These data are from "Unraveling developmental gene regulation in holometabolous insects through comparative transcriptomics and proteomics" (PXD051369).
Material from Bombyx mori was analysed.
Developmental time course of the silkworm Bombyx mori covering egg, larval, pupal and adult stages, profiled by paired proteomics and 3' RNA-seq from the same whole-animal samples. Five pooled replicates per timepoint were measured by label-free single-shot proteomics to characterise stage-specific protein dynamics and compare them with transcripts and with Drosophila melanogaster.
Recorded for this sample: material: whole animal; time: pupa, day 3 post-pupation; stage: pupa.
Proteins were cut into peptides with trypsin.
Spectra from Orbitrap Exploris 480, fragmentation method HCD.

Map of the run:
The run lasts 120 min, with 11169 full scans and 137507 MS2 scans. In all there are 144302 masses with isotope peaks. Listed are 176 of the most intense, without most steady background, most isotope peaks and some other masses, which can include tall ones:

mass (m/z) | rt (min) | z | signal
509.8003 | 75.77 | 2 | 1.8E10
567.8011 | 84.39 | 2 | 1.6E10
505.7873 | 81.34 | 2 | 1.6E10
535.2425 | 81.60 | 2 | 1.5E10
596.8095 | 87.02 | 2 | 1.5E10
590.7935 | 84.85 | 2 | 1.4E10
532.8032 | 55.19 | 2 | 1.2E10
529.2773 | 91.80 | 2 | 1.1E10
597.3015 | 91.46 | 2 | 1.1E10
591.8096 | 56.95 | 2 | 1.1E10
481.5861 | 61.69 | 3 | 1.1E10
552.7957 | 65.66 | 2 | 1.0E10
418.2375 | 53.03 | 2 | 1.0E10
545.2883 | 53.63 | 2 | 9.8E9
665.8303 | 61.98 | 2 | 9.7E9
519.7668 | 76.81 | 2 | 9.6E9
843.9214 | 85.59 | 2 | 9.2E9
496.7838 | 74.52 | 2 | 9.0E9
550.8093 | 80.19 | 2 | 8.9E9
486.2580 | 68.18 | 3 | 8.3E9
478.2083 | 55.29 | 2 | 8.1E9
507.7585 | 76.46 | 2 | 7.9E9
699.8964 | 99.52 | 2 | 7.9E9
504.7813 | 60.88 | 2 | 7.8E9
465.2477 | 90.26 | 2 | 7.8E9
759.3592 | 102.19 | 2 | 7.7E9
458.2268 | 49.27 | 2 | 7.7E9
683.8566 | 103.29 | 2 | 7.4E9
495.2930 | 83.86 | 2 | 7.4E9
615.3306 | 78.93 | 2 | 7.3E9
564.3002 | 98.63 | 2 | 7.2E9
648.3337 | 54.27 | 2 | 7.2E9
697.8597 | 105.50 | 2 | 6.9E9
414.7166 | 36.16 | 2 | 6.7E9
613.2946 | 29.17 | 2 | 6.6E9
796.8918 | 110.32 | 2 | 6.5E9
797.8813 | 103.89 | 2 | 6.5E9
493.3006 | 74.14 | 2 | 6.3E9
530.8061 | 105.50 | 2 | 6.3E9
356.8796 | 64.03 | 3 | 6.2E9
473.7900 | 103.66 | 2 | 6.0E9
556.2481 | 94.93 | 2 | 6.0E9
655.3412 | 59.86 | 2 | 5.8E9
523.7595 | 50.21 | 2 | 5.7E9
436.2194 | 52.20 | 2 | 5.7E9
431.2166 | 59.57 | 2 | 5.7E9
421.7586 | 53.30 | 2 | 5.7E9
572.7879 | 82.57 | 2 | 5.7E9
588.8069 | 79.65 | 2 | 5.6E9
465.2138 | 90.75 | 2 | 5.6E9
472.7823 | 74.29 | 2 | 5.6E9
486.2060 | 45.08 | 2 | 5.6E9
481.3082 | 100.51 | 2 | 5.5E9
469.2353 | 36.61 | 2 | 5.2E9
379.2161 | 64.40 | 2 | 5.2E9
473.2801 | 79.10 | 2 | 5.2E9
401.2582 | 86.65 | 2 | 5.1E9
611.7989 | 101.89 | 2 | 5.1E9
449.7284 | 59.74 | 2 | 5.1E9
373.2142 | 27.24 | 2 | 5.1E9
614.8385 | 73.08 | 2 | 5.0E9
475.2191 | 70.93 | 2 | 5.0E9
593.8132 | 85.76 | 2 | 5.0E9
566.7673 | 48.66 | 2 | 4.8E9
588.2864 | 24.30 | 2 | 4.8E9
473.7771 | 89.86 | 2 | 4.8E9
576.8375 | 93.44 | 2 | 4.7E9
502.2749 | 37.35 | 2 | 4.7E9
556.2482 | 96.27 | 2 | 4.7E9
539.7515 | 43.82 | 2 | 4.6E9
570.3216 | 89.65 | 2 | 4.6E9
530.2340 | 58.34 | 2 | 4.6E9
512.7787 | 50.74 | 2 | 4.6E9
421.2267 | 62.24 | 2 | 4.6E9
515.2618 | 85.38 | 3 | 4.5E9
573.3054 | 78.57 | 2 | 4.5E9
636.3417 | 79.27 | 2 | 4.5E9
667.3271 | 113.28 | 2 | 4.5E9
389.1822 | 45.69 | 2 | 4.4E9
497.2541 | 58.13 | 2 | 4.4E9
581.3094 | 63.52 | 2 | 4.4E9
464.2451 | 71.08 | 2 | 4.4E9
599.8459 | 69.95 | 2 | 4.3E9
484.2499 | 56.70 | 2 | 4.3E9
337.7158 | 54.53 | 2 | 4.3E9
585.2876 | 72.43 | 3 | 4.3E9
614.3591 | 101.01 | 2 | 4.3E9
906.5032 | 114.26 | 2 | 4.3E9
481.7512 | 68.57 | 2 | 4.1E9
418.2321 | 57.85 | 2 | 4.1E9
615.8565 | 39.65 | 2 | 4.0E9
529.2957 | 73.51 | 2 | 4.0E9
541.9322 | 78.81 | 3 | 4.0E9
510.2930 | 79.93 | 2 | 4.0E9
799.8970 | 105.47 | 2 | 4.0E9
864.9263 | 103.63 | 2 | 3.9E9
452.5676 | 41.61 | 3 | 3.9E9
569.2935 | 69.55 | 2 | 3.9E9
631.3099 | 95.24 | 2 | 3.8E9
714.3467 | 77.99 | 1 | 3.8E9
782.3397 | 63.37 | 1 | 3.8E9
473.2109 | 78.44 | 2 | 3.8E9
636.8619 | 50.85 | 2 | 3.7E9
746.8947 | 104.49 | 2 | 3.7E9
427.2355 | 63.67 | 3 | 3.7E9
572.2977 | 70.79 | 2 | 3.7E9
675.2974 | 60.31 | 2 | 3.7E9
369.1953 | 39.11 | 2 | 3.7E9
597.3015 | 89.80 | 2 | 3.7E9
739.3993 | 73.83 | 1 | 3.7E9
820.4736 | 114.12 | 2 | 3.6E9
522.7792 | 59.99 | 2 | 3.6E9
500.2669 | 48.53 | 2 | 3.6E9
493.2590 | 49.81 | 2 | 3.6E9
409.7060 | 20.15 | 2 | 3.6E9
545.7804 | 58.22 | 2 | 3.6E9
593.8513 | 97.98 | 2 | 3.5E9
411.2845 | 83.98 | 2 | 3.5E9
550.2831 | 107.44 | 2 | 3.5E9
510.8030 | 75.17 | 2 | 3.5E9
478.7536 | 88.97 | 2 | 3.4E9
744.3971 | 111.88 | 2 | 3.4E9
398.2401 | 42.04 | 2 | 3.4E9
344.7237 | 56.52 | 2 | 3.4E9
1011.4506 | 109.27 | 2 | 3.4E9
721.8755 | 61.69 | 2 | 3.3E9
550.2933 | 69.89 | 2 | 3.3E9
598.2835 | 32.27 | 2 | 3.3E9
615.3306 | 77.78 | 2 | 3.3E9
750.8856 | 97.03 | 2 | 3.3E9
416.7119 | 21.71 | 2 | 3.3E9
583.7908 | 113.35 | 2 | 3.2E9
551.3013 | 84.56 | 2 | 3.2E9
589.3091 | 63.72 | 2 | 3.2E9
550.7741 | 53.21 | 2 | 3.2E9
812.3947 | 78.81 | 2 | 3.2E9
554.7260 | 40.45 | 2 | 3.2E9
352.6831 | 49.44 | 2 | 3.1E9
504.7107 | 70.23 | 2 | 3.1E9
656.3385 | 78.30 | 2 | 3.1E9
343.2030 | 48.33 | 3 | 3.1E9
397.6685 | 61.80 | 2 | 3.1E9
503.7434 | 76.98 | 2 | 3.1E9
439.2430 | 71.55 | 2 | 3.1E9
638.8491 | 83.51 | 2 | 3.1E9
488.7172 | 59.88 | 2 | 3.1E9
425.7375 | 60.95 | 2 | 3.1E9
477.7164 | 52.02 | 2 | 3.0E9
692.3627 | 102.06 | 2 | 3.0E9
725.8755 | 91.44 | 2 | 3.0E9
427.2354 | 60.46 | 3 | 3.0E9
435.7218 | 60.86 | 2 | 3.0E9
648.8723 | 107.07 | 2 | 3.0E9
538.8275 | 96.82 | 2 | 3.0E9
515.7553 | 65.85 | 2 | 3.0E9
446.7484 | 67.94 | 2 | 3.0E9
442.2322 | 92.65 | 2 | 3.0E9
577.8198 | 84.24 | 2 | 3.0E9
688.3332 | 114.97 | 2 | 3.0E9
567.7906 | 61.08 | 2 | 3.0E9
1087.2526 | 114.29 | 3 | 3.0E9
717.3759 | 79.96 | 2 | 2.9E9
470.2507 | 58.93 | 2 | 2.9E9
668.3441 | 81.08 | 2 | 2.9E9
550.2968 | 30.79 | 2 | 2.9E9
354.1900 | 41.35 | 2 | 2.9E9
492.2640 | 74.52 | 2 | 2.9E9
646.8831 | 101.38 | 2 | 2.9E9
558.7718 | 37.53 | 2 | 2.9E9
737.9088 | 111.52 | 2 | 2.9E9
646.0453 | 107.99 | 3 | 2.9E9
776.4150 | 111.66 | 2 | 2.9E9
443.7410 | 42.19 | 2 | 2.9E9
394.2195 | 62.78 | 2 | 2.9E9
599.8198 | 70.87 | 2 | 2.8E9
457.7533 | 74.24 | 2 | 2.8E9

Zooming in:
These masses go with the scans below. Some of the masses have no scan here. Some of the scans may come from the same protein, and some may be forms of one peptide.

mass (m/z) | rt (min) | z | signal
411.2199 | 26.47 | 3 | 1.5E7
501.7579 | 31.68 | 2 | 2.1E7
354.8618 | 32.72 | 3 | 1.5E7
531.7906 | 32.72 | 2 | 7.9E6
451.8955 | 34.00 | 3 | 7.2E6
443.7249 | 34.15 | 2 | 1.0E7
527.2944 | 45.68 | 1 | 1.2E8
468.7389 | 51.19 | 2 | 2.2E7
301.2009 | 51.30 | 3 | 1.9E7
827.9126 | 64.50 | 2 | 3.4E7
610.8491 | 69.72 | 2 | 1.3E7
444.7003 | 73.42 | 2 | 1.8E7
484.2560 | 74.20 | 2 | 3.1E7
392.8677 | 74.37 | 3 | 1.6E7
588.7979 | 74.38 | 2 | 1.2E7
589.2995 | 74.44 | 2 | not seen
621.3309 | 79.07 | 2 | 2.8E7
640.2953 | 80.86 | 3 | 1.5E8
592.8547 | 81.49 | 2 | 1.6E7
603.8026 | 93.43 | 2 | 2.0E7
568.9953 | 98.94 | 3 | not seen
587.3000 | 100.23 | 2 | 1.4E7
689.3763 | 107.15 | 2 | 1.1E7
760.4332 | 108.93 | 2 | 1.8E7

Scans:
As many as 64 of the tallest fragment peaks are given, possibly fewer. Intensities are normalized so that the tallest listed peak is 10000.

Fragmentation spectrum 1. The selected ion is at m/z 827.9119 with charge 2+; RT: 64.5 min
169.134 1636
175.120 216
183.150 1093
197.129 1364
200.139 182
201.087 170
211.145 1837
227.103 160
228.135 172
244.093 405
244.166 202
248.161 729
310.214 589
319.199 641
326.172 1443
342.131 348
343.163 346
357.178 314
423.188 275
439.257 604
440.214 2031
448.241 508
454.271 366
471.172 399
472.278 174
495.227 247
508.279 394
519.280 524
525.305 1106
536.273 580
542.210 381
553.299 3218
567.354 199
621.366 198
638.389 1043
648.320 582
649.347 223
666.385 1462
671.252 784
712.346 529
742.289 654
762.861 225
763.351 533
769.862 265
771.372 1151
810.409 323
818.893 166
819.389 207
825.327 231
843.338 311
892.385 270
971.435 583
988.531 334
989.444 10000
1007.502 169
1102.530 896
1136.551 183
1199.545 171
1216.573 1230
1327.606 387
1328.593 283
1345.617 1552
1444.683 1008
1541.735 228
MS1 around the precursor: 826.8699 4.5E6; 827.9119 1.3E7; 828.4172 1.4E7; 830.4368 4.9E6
ID: IPVENIPEDEAEATK (confident)
Fragment ions: 248.161 is y2; 319.199 is y3; 448.241 is y4; 519.280 is y5; 648.320 is y6; 763.351 is y7; 892.385 is y8; 989.444 is y9; 495.227 is y9++; 1102.530 is y10; 1216.573 is y11; 1345.617 is y12; 1444.683 is y13; 1541.735 is y14; 771.372 is y14++; 211.145 is b2; 310.214 is b3; 439.257 is b4; 553.299 is b5; 666.385 is b6; 1007.502 is b9; 1136.551 is b10; 971.435 is y9-H2O; 1199.545 is y11-NH3; 1327.606 is y12-H2O; 1328.593 is y12-NH3; 762.861 is y14-NH3++; 536.273 is b5-NH3; 183.150 is a2; 525.305 is a5; 638.389 is a6; 169.134 is int(PV-CO); 197.129 is int(PV); 200.139 is int(NI-CO); 201.087 is int(EA); 227.103 is int(PE); 228.135 is int(NI); 244.093 is int(EN); 326.172 is int(PVE); 342.131 is int(PED); 343.163 is int(VEN); 357.178 is int(ENI); 440.214 is int(PVEN); 471.172 is int(PEDE); 542.210 is int(PEDEA); 671.252 is int(PEDEAE)

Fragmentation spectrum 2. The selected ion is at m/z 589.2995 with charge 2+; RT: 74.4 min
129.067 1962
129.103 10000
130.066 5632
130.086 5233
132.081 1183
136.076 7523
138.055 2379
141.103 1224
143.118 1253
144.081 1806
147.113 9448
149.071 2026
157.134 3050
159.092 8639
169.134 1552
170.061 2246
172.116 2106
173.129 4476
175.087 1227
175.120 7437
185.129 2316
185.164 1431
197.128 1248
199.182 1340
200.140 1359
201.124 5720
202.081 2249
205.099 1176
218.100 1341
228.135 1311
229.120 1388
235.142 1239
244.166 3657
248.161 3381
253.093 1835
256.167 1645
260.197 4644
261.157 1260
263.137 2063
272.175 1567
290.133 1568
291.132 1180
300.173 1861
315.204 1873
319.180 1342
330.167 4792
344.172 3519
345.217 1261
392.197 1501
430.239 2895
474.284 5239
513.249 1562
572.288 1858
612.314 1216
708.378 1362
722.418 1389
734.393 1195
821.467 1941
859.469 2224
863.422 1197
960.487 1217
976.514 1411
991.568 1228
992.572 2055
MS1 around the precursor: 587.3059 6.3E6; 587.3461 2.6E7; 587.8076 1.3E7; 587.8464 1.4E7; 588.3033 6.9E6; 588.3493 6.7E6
ID: WMHDLFVTK as its M+1 isotope (confident)
Fragment ions: 147.113 is y1; 248.161 is y2; 722.418 is y6; 859.469 is y7; 430.239 is y7++; 129.103 is y1-H2O; 130.086 is y1-NH3; 290.133 is a2; 513.249 is int(HDLF); 159.092 is immonium W

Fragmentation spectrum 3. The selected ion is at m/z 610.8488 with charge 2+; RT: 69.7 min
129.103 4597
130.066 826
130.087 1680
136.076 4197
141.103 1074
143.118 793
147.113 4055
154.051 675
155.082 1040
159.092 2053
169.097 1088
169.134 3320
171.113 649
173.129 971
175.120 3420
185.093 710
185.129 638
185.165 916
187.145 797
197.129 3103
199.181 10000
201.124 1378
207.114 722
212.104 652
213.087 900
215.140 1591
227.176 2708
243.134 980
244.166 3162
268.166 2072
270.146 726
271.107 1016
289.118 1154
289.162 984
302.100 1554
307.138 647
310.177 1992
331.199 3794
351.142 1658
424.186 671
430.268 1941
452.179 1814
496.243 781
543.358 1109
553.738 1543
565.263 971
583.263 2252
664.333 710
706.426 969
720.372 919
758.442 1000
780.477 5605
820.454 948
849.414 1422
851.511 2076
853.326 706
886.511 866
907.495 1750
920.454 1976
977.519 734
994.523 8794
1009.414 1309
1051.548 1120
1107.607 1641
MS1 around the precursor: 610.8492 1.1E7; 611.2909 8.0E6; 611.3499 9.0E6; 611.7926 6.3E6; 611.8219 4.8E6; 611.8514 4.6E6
ID: LLSSNYIVSPK (confident)
Fragment ions: 147.113 is y1; 244.166 is y2; 331.199 is y3; 430.268 is y4; 543.358 is y5; 820.454 is y7; 907.495 is y8; 994.523 is y9; 1107.607 is y10; 227.176 is b2; 977.519 is b9; 129.103 is y1-H2O; 130.087 is y1-NH3; 199.181 is a2; 173.129 is int(LS-CO); 185.093 is int(SP); 201.124 is int(LS); 452.179 is int(SSNY); 136.076 is immonium Y

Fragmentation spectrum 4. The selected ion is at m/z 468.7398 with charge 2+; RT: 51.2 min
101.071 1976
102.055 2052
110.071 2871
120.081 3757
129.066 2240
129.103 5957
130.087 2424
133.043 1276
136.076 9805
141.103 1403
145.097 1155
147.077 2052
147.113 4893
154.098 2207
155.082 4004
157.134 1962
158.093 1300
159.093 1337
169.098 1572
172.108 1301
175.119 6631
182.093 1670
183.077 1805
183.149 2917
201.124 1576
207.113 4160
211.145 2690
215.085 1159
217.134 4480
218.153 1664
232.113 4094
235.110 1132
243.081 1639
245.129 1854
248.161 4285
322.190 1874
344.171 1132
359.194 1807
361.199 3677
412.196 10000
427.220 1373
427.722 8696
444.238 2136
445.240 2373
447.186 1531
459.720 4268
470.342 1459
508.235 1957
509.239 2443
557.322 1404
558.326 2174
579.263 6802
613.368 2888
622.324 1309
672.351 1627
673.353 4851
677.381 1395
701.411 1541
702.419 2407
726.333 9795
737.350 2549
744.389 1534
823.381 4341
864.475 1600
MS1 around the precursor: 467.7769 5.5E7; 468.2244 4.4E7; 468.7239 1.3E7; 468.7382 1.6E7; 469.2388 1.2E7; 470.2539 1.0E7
ID: LPFSDETK (confident)
Fragment ions: 147.113 is y1; 248.161 is y2; 579.263 is y5; 726.333 is y6; 823.381 is y7; 412.196 is y7++; 211.145 is b2; 129.103 is y1-H2O; 130.087 is y1-NH3; 359.194 is y3-H2O; 183.149 is a2; 447.186 is int(PFSD); 102.055 is immonium E; 120.081 is immonium F

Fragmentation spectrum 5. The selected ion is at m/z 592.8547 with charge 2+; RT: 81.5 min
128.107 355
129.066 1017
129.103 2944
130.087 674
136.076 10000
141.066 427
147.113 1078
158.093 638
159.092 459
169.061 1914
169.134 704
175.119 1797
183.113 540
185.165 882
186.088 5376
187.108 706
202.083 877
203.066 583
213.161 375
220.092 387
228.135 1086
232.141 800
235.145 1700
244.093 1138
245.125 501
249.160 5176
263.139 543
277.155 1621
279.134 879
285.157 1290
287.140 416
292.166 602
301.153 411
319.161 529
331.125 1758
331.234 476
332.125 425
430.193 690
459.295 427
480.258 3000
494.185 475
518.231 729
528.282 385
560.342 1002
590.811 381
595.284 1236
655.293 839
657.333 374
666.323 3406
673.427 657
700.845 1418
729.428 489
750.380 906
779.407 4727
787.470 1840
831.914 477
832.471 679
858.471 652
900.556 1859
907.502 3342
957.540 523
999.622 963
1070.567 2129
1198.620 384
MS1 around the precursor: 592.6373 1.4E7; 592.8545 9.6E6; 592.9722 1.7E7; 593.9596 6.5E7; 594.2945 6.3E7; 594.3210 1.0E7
ID: GQVLNLTQALK (confident)
Fragment ions: 147.113 is y1; 331.234 is y3; 459.295 is y4; 560.342 is y5; 673.427 is y6; 787.470 is y7; 900.556 is y8; 999.622 is y9; 186.088 is b2; 285.157 is b3; 129.103 is y1-H2O; 130.087 is y1-NH3; 169.061 is b2-NH3; 907.502 is b9-H2O; 158.093 is a2; 301.153 is int(TQA)
Probably co-isolated: IYVSDQYKLADAFSR (3+), giving 175.119 is y1; 277.155 is b2; 480.258 is y4; 595.284 is y5; 666.323 is y6; 779.407 is y7; 1070.567 is y9; 1198.620 is y10

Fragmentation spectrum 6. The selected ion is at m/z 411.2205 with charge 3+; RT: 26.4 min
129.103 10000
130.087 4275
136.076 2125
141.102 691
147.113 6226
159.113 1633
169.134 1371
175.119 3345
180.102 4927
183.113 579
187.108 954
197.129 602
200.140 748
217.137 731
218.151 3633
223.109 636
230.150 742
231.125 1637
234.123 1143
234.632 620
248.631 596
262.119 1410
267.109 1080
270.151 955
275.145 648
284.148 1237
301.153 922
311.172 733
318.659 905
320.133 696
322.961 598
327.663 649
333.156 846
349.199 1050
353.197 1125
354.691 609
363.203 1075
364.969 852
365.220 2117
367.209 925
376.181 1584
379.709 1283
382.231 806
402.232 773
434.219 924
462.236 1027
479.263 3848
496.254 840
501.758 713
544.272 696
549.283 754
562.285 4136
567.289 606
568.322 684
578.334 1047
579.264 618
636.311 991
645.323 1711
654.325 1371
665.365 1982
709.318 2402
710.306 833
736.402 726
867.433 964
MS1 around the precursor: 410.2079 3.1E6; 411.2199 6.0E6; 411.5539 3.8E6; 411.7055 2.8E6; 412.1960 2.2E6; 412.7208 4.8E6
ID: TKHEASVNFAK (confident)
Fragment ions: 147.113 is y1; 218.151 is y2; 365.220 is y3; 183.113 is y3++; 479.263 is y4; 578.334 is y5; 665.365 is y6; 736.402 is y7; 501.758 is y9++; 230.150 is b2; 367.209 is b3; 496.254 is b4; 248.631 is b4++; 567.289 is b5; 284.148 is b5++; 654.325 is b6; 327.663 is b6++; 867.433 is b8; 434.219 is b8++; 129.103 is y1-H2O; 130.087 is y1-NH3; 200.140 is y2-H2O; 462.236 is y4-NH3; 349.199 is b3-H2O; 549.283 is b5-H2O; 275.145 is b5-H2O++; 636.311 is b6-H2O; 318.659 is b6-H2O++; 159.113 is int(SV-CO); 187.108 is int(SV); 234.123 is int(NF-CO); 262.119 is int(NF); 267.109 is int(HE); 301.153 is int(SVN); 333.156 is int(NFA)

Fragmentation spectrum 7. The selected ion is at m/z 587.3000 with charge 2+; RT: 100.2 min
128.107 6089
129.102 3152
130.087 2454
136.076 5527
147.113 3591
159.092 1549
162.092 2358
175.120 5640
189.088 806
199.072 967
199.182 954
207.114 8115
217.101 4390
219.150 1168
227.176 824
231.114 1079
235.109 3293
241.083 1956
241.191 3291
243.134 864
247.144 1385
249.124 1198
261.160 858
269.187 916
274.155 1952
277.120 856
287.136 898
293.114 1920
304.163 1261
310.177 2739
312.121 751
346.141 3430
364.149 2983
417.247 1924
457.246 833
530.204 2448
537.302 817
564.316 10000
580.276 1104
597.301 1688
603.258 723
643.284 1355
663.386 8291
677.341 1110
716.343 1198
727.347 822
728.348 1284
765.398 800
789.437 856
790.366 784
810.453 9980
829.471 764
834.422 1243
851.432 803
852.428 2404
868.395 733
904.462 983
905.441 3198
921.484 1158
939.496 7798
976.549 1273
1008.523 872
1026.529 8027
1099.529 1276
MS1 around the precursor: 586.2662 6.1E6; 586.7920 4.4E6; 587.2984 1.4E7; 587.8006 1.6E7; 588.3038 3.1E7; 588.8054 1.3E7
ID: FSEFVFLER (confident)
Fragment ions: 175.120 is y1; 304.163 is y2; 417.247 is y3; 564.316 is y4; 663.386 is y5; 810.453 is y6; 939.496 is y7; 1026.529 is y8; 235.109 is b2; 364.149 is b3; 287.136 is y2-NH3; 921.484 is y7-H2O; 1008.523 is y8-H2O; 217.101 is b2-H2O; 346.141 is b3-H2O; 852.428 is b7-H2O; 207.114 is a2; 219.150 is int(FV-CO); 243.134 is int(LE); 247.144 is int(FV); 249.124 is int(EF-CO); 261.160 is int(FL); 277.120 is int(EF)

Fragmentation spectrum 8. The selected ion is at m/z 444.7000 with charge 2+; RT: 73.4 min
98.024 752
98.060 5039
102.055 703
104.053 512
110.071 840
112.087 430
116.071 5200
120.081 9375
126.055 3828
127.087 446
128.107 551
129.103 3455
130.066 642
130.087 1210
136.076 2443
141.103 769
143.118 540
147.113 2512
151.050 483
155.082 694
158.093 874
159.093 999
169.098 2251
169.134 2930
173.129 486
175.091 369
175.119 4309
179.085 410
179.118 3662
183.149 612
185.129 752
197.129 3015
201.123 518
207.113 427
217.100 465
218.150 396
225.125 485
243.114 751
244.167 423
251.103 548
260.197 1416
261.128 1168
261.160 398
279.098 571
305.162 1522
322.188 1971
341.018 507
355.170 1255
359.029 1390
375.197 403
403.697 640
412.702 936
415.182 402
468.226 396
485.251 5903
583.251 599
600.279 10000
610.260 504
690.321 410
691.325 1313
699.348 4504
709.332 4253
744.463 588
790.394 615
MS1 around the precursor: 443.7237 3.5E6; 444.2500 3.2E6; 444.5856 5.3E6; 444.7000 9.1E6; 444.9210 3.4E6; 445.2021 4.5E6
ID: none found

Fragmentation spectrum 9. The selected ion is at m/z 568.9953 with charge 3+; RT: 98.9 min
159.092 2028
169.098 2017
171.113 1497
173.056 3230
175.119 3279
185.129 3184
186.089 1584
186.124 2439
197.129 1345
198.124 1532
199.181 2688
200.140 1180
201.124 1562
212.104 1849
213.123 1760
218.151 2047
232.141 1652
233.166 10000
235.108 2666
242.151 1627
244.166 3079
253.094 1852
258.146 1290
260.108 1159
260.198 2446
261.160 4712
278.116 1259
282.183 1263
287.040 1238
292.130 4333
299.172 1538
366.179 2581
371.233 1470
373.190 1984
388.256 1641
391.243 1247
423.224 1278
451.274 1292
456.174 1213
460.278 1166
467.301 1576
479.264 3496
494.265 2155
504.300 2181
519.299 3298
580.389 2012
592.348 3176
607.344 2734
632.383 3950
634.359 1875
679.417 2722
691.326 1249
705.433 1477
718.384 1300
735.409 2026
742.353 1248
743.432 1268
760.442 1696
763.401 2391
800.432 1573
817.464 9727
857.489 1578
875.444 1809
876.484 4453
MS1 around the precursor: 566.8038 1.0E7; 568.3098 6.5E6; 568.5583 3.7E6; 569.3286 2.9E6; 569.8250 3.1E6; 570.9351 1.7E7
ID: GKIPAIYNIQLAFEK (confident)
Fragment ions: 423.224 is y3; 494.265 is y4; 607.344 is y5; 735.409 is y6; 760.442 is y13++; 186.124 is b2; 467.301 is b5; 580.389 is b6; 743.432 is b7; 857.489 is b8; 258.146 is y2-H2O; 718.384 is y6-NH3; 169.098 is b2-NH3; 282.183 is b3-NH3

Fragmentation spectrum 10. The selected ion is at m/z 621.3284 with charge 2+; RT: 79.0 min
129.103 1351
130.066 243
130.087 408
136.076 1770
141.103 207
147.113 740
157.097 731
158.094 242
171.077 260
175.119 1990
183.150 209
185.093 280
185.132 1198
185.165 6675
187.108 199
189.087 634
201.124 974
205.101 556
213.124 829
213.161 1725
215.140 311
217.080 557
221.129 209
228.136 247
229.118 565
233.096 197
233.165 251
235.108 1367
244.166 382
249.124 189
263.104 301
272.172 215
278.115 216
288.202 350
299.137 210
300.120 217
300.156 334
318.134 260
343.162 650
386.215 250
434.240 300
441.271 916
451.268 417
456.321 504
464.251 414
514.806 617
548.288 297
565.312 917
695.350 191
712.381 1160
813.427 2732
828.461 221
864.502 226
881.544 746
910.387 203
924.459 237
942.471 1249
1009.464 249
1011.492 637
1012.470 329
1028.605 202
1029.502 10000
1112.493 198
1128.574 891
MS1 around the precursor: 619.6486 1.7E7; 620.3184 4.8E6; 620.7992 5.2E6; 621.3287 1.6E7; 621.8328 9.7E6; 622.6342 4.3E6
ID: LVSETFNYLR (confident)
Fragment ions: 175.119 is y1; 288.202 is y2; 451.268 is y3; 565.312 is y4; 712.381 is y5; 813.427 is y6; 942.471 is y7; 1029.502 is y8; 1128.574 is y9; 213.161 is b2; 158.094 is y1-NH3; 434.240 is y3-NH3; 548.288 is y4-NH3; 695.350 is y5-NH3; 924.459 is y7-H2O; 1011.492 is y8-H2O; 1012.470 is y8-NH3; 185.165 is a2; 187.108 is int(VS); 221.129 is int(TF-CO); 249.124 is int(TF); 278.115 is int(NY); 136.076 is immonium Y

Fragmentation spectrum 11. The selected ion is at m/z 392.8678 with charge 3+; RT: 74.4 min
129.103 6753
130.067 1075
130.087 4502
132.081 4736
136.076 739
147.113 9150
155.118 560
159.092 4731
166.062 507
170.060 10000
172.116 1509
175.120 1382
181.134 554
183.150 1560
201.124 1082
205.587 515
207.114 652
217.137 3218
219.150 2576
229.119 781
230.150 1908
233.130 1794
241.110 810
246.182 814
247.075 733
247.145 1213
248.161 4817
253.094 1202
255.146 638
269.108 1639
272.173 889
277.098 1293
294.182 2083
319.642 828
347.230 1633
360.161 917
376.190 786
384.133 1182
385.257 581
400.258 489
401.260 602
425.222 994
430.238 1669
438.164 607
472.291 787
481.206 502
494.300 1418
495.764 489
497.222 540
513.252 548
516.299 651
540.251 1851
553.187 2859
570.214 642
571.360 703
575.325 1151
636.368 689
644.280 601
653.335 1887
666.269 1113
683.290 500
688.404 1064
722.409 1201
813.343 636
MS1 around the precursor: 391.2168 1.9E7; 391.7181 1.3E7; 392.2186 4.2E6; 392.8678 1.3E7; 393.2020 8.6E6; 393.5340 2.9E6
ID: WMHDLFVTK (confident)
Fragment ions: 147.113 is y1; 248.161 is y2; 347.230 is y3; 494.300 is y4; 722.409 is y6; 430.238 is y7++; 495.764 is y8++; 570.214 is b4; 129.103 is y1-H2O; 130.087 is y1-NH3; 230.150 is y2-H2O; 376.190 is int(DLF); 384.133 is int(MHD); 497.222 is int(MHDL); 159.092 is immonium W

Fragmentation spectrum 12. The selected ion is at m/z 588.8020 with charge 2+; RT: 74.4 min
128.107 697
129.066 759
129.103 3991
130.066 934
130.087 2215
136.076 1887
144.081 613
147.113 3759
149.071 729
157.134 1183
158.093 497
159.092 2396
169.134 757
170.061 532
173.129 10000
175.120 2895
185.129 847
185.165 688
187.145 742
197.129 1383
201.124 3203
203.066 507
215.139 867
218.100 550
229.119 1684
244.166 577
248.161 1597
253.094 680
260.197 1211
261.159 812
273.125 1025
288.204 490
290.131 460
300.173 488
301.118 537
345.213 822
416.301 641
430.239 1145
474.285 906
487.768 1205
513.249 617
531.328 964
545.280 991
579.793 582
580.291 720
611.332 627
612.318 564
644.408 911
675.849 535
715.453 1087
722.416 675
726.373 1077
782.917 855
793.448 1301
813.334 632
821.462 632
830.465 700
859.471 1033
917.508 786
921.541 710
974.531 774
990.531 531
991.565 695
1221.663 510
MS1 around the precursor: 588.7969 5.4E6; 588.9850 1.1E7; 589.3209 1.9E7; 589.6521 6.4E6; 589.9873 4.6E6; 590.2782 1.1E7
Same neutral mass as scan 11, in a different charge state and at about the same time. Recurring here: scan 11's y1, y2, y6 and y7++.
ID: WMHDLFVTK (fairly confident)
Fragment ions: 147.113 is y1; 248.161 is y2; 722.416 is y6; 859.471 is y7; 430.239 is y7++; 129.103 is y1-H2O; 130.087 is y1-NH3; 290.131 is a2; 579.793 is precursor-H2O++; 580.291 is precursor-NH3++; 159.092 is immonium W

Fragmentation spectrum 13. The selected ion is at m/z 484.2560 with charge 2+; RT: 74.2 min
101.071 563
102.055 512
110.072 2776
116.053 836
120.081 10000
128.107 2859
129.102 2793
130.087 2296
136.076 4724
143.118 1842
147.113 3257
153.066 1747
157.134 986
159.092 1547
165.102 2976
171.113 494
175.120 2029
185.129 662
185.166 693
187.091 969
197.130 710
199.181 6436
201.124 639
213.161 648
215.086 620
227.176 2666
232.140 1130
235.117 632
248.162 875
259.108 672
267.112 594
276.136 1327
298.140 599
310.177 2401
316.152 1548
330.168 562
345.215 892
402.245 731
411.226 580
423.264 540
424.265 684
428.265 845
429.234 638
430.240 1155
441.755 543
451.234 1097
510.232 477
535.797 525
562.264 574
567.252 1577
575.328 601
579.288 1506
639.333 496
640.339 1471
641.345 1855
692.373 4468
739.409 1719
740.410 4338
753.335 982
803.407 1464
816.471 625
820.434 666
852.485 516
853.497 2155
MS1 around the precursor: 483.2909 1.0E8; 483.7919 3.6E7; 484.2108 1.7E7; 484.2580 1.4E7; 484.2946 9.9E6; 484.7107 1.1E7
ID: FQLQFER (confident)
Fragment ions: 175.120 is y1; 451.234 is y3; 579.288 is y4; 692.373 is y5; 820.434 is y6; 276.136 is b2; 562.264 is y4-NH3; 803.407 is y6-NH3; 259.108 is b2-NH3; 101.071 is immonium Q; 102.055 is immonium E; 120.081 is immonium F

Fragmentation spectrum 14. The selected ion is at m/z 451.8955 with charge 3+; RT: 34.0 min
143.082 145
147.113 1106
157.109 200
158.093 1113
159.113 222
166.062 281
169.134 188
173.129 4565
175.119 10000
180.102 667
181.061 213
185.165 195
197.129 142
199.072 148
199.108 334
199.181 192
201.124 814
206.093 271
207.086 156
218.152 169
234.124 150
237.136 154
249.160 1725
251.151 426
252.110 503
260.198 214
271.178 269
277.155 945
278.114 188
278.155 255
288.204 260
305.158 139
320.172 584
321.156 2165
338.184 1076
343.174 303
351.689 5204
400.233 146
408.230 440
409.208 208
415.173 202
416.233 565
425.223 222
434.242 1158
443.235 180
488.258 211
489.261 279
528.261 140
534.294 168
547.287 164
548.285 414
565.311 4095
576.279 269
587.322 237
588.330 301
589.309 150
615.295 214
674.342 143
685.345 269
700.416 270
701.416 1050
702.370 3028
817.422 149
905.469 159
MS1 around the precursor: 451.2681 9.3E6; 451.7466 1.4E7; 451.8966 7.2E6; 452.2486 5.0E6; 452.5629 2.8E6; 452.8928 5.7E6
ID: no peptide assigned

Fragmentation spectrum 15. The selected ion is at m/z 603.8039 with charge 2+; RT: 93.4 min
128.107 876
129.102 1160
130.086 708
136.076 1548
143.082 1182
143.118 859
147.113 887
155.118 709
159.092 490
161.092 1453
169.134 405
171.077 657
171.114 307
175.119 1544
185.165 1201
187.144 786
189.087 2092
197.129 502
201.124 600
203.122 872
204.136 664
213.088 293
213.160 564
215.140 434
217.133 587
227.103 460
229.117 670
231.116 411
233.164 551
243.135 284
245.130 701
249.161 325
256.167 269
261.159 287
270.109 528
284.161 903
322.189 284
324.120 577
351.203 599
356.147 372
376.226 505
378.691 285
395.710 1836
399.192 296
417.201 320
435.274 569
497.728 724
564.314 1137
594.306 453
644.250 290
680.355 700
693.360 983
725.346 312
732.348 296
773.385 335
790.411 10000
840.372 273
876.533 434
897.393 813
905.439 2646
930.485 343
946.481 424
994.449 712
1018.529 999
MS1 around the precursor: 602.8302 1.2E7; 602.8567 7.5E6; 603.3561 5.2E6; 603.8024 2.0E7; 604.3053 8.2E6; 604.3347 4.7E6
ID: STIDPEELFR (confident)
Fragment ions: 175.119 is y1; 322.189 is y2; 435.274 is y3; 564.314 is y4; 693.360 is y5; 790.411 is y6; 395.710 is y6++; 905.439 is y7; 1018.529 is y8; 189.087 is b2; 417.201 is b4; 773.385 is y6-NH3; 171.077 is b2-H2O; 284.161 is b3-H2O; 399.192 is b4-H2O; 161.092 is a2; 187.144 is int(TI-CO); 197.129 is int(TI-H2O); 201.124 is int(ID-CO); 213.088 is int(DP); 215.140 is int(TI); 227.103 is int(PE); 229.117 is int(ID); 233.164 is int(LF-CO); 243.135 is int(EL); 261.159 is int(LF); 356.147 is int(PEE)

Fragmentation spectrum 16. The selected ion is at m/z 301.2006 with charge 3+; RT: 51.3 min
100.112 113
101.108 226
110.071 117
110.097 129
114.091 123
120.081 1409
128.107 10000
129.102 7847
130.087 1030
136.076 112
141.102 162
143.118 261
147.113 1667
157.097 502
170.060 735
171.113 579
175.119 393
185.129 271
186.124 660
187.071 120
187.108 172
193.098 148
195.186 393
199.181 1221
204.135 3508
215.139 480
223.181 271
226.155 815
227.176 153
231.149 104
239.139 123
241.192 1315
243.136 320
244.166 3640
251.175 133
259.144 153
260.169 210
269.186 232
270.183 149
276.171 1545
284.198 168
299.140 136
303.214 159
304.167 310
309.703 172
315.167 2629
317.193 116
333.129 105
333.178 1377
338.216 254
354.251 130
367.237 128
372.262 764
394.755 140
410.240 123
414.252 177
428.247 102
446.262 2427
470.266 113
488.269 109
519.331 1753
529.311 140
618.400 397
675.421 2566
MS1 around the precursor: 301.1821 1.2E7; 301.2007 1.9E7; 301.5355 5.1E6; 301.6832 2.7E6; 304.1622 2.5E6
ID: IIGVFKPK (confident)
Fragment ions: 147.113 is y1; 244.166 is y2; 372.262 is y3; 519.331 is y4; 260.169 is y4++; 618.400 is y5; 309.703 is y5++; 675.421 is y6; 338.216 is y6++; 394.755 is y7++; 227.176 is b2; 284.198 is b3; 129.102 is y1-H2O; 130.087 is y1-NH3; 226.155 is y2-H2O; 354.251 is y3-H2O; 199.181 is a2; 270.183 is int(IGV); 304.167 is int(GVF); 101.108 is immonium K; 120.081 is immonium F

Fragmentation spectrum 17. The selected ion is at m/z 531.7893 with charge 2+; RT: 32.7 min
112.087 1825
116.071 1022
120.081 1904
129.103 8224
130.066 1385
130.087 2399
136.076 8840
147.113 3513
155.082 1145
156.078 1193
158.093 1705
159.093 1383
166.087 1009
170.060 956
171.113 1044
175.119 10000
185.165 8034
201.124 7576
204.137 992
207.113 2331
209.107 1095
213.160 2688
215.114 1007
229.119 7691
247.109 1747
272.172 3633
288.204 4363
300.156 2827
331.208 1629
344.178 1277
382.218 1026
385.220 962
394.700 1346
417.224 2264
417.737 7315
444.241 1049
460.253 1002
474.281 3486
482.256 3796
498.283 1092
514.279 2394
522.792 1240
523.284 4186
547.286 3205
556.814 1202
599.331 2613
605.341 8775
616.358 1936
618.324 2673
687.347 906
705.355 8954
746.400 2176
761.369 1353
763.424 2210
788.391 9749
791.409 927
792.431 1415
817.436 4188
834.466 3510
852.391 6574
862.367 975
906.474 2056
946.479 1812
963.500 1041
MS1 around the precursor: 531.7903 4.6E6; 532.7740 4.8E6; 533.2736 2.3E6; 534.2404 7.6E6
ID: VEAFTSRPR (confident)
Fragment ions: 175.119 is y1; 272.172 is y2; 616.358 is y5; 763.424 is y6; 382.218 is y6++; 834.466 is y7; 417.737 is y7++; 963.500 is y8; 482.256 is y8++; 229.119 is b2; 300.156 is b3; 791.409 is b7; 158.093 is y1-NH3; 498.283 is y4-NH3; 599.331 is y5-NH3; 746.400 is y6-NH3; 817.436 is y7-NH3; 946.479 is y8-NH3; 201.124 is a2; 522.792 is precursor-H2O++; 523.284 is precursor-NH3++; 112.087 is immonium R-NH3; 120.081 is immonium F

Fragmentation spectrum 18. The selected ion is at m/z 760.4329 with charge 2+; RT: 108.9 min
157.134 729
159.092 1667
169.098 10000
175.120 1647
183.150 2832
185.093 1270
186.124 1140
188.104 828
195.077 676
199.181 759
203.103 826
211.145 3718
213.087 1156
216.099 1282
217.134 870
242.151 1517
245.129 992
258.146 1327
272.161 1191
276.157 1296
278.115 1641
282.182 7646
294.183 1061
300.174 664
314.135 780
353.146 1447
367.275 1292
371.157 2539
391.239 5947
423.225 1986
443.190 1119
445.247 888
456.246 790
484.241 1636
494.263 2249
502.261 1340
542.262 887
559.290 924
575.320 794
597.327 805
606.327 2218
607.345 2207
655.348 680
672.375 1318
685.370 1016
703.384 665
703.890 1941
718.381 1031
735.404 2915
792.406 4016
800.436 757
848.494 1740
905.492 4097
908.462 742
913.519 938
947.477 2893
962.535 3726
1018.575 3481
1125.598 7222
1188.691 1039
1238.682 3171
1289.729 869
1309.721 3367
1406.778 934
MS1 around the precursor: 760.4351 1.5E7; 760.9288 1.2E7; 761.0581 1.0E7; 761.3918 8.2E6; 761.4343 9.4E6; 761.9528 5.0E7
Against scan 9, the neutral mass is about 185.11 Da lighter. The peaks in common include scan 9's y3, y4, y5 and y6. Moved by the same mass: scan 9's b5 to 282.182 (b3 here), b8 to 672.375 (b6 here).
ID: IPAIYNIQLAFEK (confident)
Fragment ions: 276.157 is y2; 423.225 is y3; 494.263 is y4; 607.345 is y5; 735.404 is y6; 848.494 is y7; 962.535 is y8; 1125.598 is y9; 1238.682 is y10; 1309.721 is y11; 1406.778 is y12; 703.890 is y12++; 211.145 is b2; 282.182 is b3; 672.375 is b6; 913.519 is b8; 258.146 is y2-H2O; 718.381 is y6-NH3; 655.348 is b6-NH3; 183.150 is a2; 169.098 is int(PA); 242.151 is int(IQ); 278.115 is int(YN); 445.247 is int(PAIY); 559.290 is int(PAIYN)
Probably co-isolated: ETTGLLLWSQPFK (2+), giving 294.183 is y2; 606.327 is y5; 792.406 is y6; 905.492 is y7; 1018.575 is y8; 1289.729 is y11

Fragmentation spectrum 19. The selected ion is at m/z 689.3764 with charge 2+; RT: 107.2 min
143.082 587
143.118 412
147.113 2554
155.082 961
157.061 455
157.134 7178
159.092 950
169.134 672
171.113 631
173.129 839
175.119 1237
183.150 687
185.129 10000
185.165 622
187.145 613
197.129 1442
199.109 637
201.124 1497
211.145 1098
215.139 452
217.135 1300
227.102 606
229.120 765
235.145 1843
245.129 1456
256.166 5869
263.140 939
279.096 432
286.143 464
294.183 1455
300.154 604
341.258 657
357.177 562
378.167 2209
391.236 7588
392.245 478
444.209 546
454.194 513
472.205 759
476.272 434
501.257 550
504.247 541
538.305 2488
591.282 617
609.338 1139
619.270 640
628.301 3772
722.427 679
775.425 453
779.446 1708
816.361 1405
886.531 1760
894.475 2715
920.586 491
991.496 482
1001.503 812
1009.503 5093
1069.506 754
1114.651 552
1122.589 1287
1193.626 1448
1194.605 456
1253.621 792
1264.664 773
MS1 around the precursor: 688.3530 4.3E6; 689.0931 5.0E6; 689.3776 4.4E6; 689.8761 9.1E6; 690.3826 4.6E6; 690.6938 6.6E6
ID: IAAIDN[Deamidated]GLAFPFK (confident)
Fragment ions: 147.113 is y1; 294.183 is y2; 391.236 is y3; 538.305 is y4; 609.338 is y5; 722.427 is y6; 779.446 is y7; 894.475 is y8; 1009.503 is y9; 1122.589 is y10; 1193.626 is y11; 1264.664 is y12; 185.129 is b2; 256.166 is b3; 991.496 is y9-H2O; 157.134 is a2; 143.082 is int(AA); 143.118 is int(GL-CO); 171.113 is int(GL); 201.124 is int(ID-CO); 217.135 is int(FP-CO); 229.120 is int(ID); 245.129 is int(FP); 286.143 is int(N[Deamidated]GL); 300.154 is int(AID); 357.177 is int(N[Deamidated]GLA)

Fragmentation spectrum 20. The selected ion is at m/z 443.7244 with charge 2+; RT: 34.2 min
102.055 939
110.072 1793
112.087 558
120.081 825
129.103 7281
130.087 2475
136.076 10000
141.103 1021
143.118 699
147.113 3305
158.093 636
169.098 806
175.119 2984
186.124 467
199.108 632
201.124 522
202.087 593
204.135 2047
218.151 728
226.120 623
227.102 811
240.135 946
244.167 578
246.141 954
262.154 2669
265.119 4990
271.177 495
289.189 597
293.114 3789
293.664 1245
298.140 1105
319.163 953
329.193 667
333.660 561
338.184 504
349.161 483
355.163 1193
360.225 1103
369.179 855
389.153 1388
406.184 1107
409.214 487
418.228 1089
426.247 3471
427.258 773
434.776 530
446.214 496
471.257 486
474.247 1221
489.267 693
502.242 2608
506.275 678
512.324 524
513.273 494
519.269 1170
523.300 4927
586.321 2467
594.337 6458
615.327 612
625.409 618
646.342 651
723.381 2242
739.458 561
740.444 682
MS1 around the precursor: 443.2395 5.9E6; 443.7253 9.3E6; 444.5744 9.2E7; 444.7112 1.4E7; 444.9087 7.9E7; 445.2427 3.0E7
ID: YEAPPGPR (confident)
Fragment ions: 175.119 is y1; 329.193 is y3; 426.247 is y4; 523.300 is y5; 262.154 is y5++; 594.337 is y6; 723.381 is y7; 293.114 is b2; 158.093 is y1-NH3; 506.275 is y5-NH3; 265.119 is a2; 141.103 is int(AP-CO); 169.098 is int(AP); 298.140 is int(EAP); 102.055 is immonium E; 112.087 is immonium R-NH3; 136.076 is immonium Y

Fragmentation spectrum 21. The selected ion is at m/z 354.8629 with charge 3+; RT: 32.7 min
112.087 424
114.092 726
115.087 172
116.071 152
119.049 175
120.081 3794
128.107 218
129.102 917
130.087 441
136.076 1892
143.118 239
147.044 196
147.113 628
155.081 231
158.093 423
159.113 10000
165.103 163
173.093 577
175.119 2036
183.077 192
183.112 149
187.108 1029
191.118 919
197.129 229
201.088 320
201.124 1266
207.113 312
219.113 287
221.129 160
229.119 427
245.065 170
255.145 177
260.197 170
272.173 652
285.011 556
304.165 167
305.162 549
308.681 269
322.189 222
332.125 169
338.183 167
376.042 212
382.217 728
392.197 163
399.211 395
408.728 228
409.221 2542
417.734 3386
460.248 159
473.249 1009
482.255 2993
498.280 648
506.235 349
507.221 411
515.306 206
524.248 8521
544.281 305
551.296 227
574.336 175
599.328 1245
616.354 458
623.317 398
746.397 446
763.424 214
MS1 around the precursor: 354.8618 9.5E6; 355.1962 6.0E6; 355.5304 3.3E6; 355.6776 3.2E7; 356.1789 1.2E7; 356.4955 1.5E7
Same neutral mass as scan 17, in a different charge state and at about the same time. The peaks in common include scan 17's b2, y1, y2, y5, y6, y6++, y7++ and y8++.
ID: VEAFTSRPR (confident)
Fragment ions: 175.119 is y1; 272.173 is y2; 515.306 is y4; 616.354 is y5; 308.681 is y5++; 763.424 is y6; 382.217 is y6++; 417.734 is y7++; 482.255 is y8++; 229.119 is b2; 158.093 is y1-NH3; 255.145 is y2-NH3; 498.280 is y4-NH3; 599.328 is y5-NH3; 746.397 is y6-NH3; 408.728 is y7-H2O++; 409.221 is y7-NH3++; 473.249 is y8-H2O++; 201.124 is a2; 173.093 is int(EA-CO); 183.077 is int(EA-H2O); 191.118 is int(AF-CO); 201.088 is int(EA); 219.113 is int(AF); 112.087 is immonium R-NH3; 120.081 is immonium F

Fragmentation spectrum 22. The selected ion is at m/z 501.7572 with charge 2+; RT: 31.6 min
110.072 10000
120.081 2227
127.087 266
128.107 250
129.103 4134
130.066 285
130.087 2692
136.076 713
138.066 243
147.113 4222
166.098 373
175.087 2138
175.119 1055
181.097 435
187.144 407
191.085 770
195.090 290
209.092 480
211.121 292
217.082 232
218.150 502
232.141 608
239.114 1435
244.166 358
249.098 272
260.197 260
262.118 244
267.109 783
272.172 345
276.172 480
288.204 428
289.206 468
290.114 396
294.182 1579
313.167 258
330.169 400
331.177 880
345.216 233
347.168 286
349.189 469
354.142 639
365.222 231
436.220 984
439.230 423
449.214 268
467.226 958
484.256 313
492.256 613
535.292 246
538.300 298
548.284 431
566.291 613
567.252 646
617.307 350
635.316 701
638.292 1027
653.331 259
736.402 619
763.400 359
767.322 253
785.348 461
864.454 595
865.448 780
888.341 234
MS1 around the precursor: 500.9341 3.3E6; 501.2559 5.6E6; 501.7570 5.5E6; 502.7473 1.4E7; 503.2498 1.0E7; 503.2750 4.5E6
Against scan 6, the neutral mass is about 229.14 Da lighter. Recurring here: that scan's y1, y2, y3 and y7. Moved by the same mass: scan 6's b4 to 267.109 (b2 here), b8 to 638.292 (b6 here).
ID: HEASVNFAK (fairly confident)
Fragment ions: 147.113 is y1; 218.150 is y2; 365.222 is y3; 736.402 is y7; 865.448 is y8; 267.109 is b2; 638.292 is b6; 129.103 is y1-H2O; 130.087 is y1-NH3; 249.098 is b2-H2O; 239.114 is a2; 262.118 is int(NF); 110.072 is immonium H; 120.081 is immonium F

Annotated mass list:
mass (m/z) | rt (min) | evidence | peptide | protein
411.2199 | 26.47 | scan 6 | TKHEASVNFAK | Phospholipid/glycerol acyltransferase domain-containing protein (A0A8R1WKN9)
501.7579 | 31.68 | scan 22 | HEASVNFAK | Phospholipid/glycerol acyltransferase domain-containing protein (A0A8R1WKN9)
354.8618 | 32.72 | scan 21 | VEAFTSRPR | Phospholipid/glycerol acyltransferase domain-containing protein (A0A8R1WKN9)
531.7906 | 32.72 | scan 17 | VEAFTSRPR | Phospholipid/glycerol acyltransferase domain-containing protein (A0A8R1WKN9)
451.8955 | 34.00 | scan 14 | unlabelled | -
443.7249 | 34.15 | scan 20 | YEAPPGPR | Phosphatidylinositol 4-kinase type 2 (A0A8R2QWL4)
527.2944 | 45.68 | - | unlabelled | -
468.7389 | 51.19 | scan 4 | LPFSDETK | Phosphatidylinositol 4-kinase type 2 (A0A8R2QWL4)
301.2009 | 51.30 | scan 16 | IIGVFKPK | Phosphatidylinositol 4-kinase type 2 (A0A8R2QWL4)
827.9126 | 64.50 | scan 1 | IPVENIPEDEAEATK | Phospholipid/glycerol acyltransferase domain-containing protein (A0A8R1WKN9)
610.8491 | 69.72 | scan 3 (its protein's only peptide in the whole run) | LLSSNYIVSPK | Potassium channel domain-containing protein (A0A8R2AQJ8) (rests on one peptide)
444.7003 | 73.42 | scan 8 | unlabelled | -
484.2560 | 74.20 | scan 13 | FQLQFER | Phosphatidylinositol 4-kinase type 2 (A0A8R2QWL4)
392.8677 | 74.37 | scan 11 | WMHDLFVTK | Phospholipid/glycerol acyltransferase domain-containing protein (A0A8R1WKN9)
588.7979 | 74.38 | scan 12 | WMHDLFVTK | Phospholipid/glycerol acyltransferase domain-containing protein (A0A8R1WKN9)
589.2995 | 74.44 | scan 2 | WMHDLFVTK as its M+1 isotope | Phospholipid/glycerol acyltransferase domain-containing protein (A0A8R1WKN9)
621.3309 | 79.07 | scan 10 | LVSETFNYLR | Phosphatidylinositol 4-kinase type 2 (A0A8R2QWL4)
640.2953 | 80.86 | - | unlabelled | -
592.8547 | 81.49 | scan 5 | GQVLNLTQALK | Phosphatidylinositol 4-kinase type 2 (A0A8R2QWL4)
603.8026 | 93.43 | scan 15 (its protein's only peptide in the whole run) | STIDPEELFR | DnaJ homolog l(2)tid, mitochondrial (H6VTQ4) (rests on one peptide)
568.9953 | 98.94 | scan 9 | GKIPAIYNIQLAFEK | Phospholipid/glycerol acyltransferase domain-containing protein (A0A8R1WKN9)
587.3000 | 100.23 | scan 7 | FSEFVFLER | Phospholipid/glycerol acyltransferase domain-containing protein (A0A8R1WKN9)
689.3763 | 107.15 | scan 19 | IAAIDN[Deamidated]GLAFPFK | Phosphatidylinositol 4-kinase type 2 (A0A8R2QWL4)
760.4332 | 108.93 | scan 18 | IPAIYNIQLAFEK | Phospholipid/glycerol acyltransferase domain-containing protein (A0A8R1WKN9)

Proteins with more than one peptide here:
- Scans 1, 2, 6, 7, 9, 11, 12, 17, 18, 21 and 22: 8 peptides of Phospholipid/glycerol acyltransferase domain-containing protein (A0A8R1WKN9). These scans cover residues 140-148, 185-195, 222-236, 262-285 and 307-315 of its 383 residues.
- Scans 4, 5, 10, 13, 16, 19 and 20: 7 peptides of Phosphatidylinositol 4-kinase type 2 (A0A8R2QWL4). These scans cover residues 117-124, 186-195, 258-264, 286-293, 312-324, 344-351 and 395-405 of its 451 residues.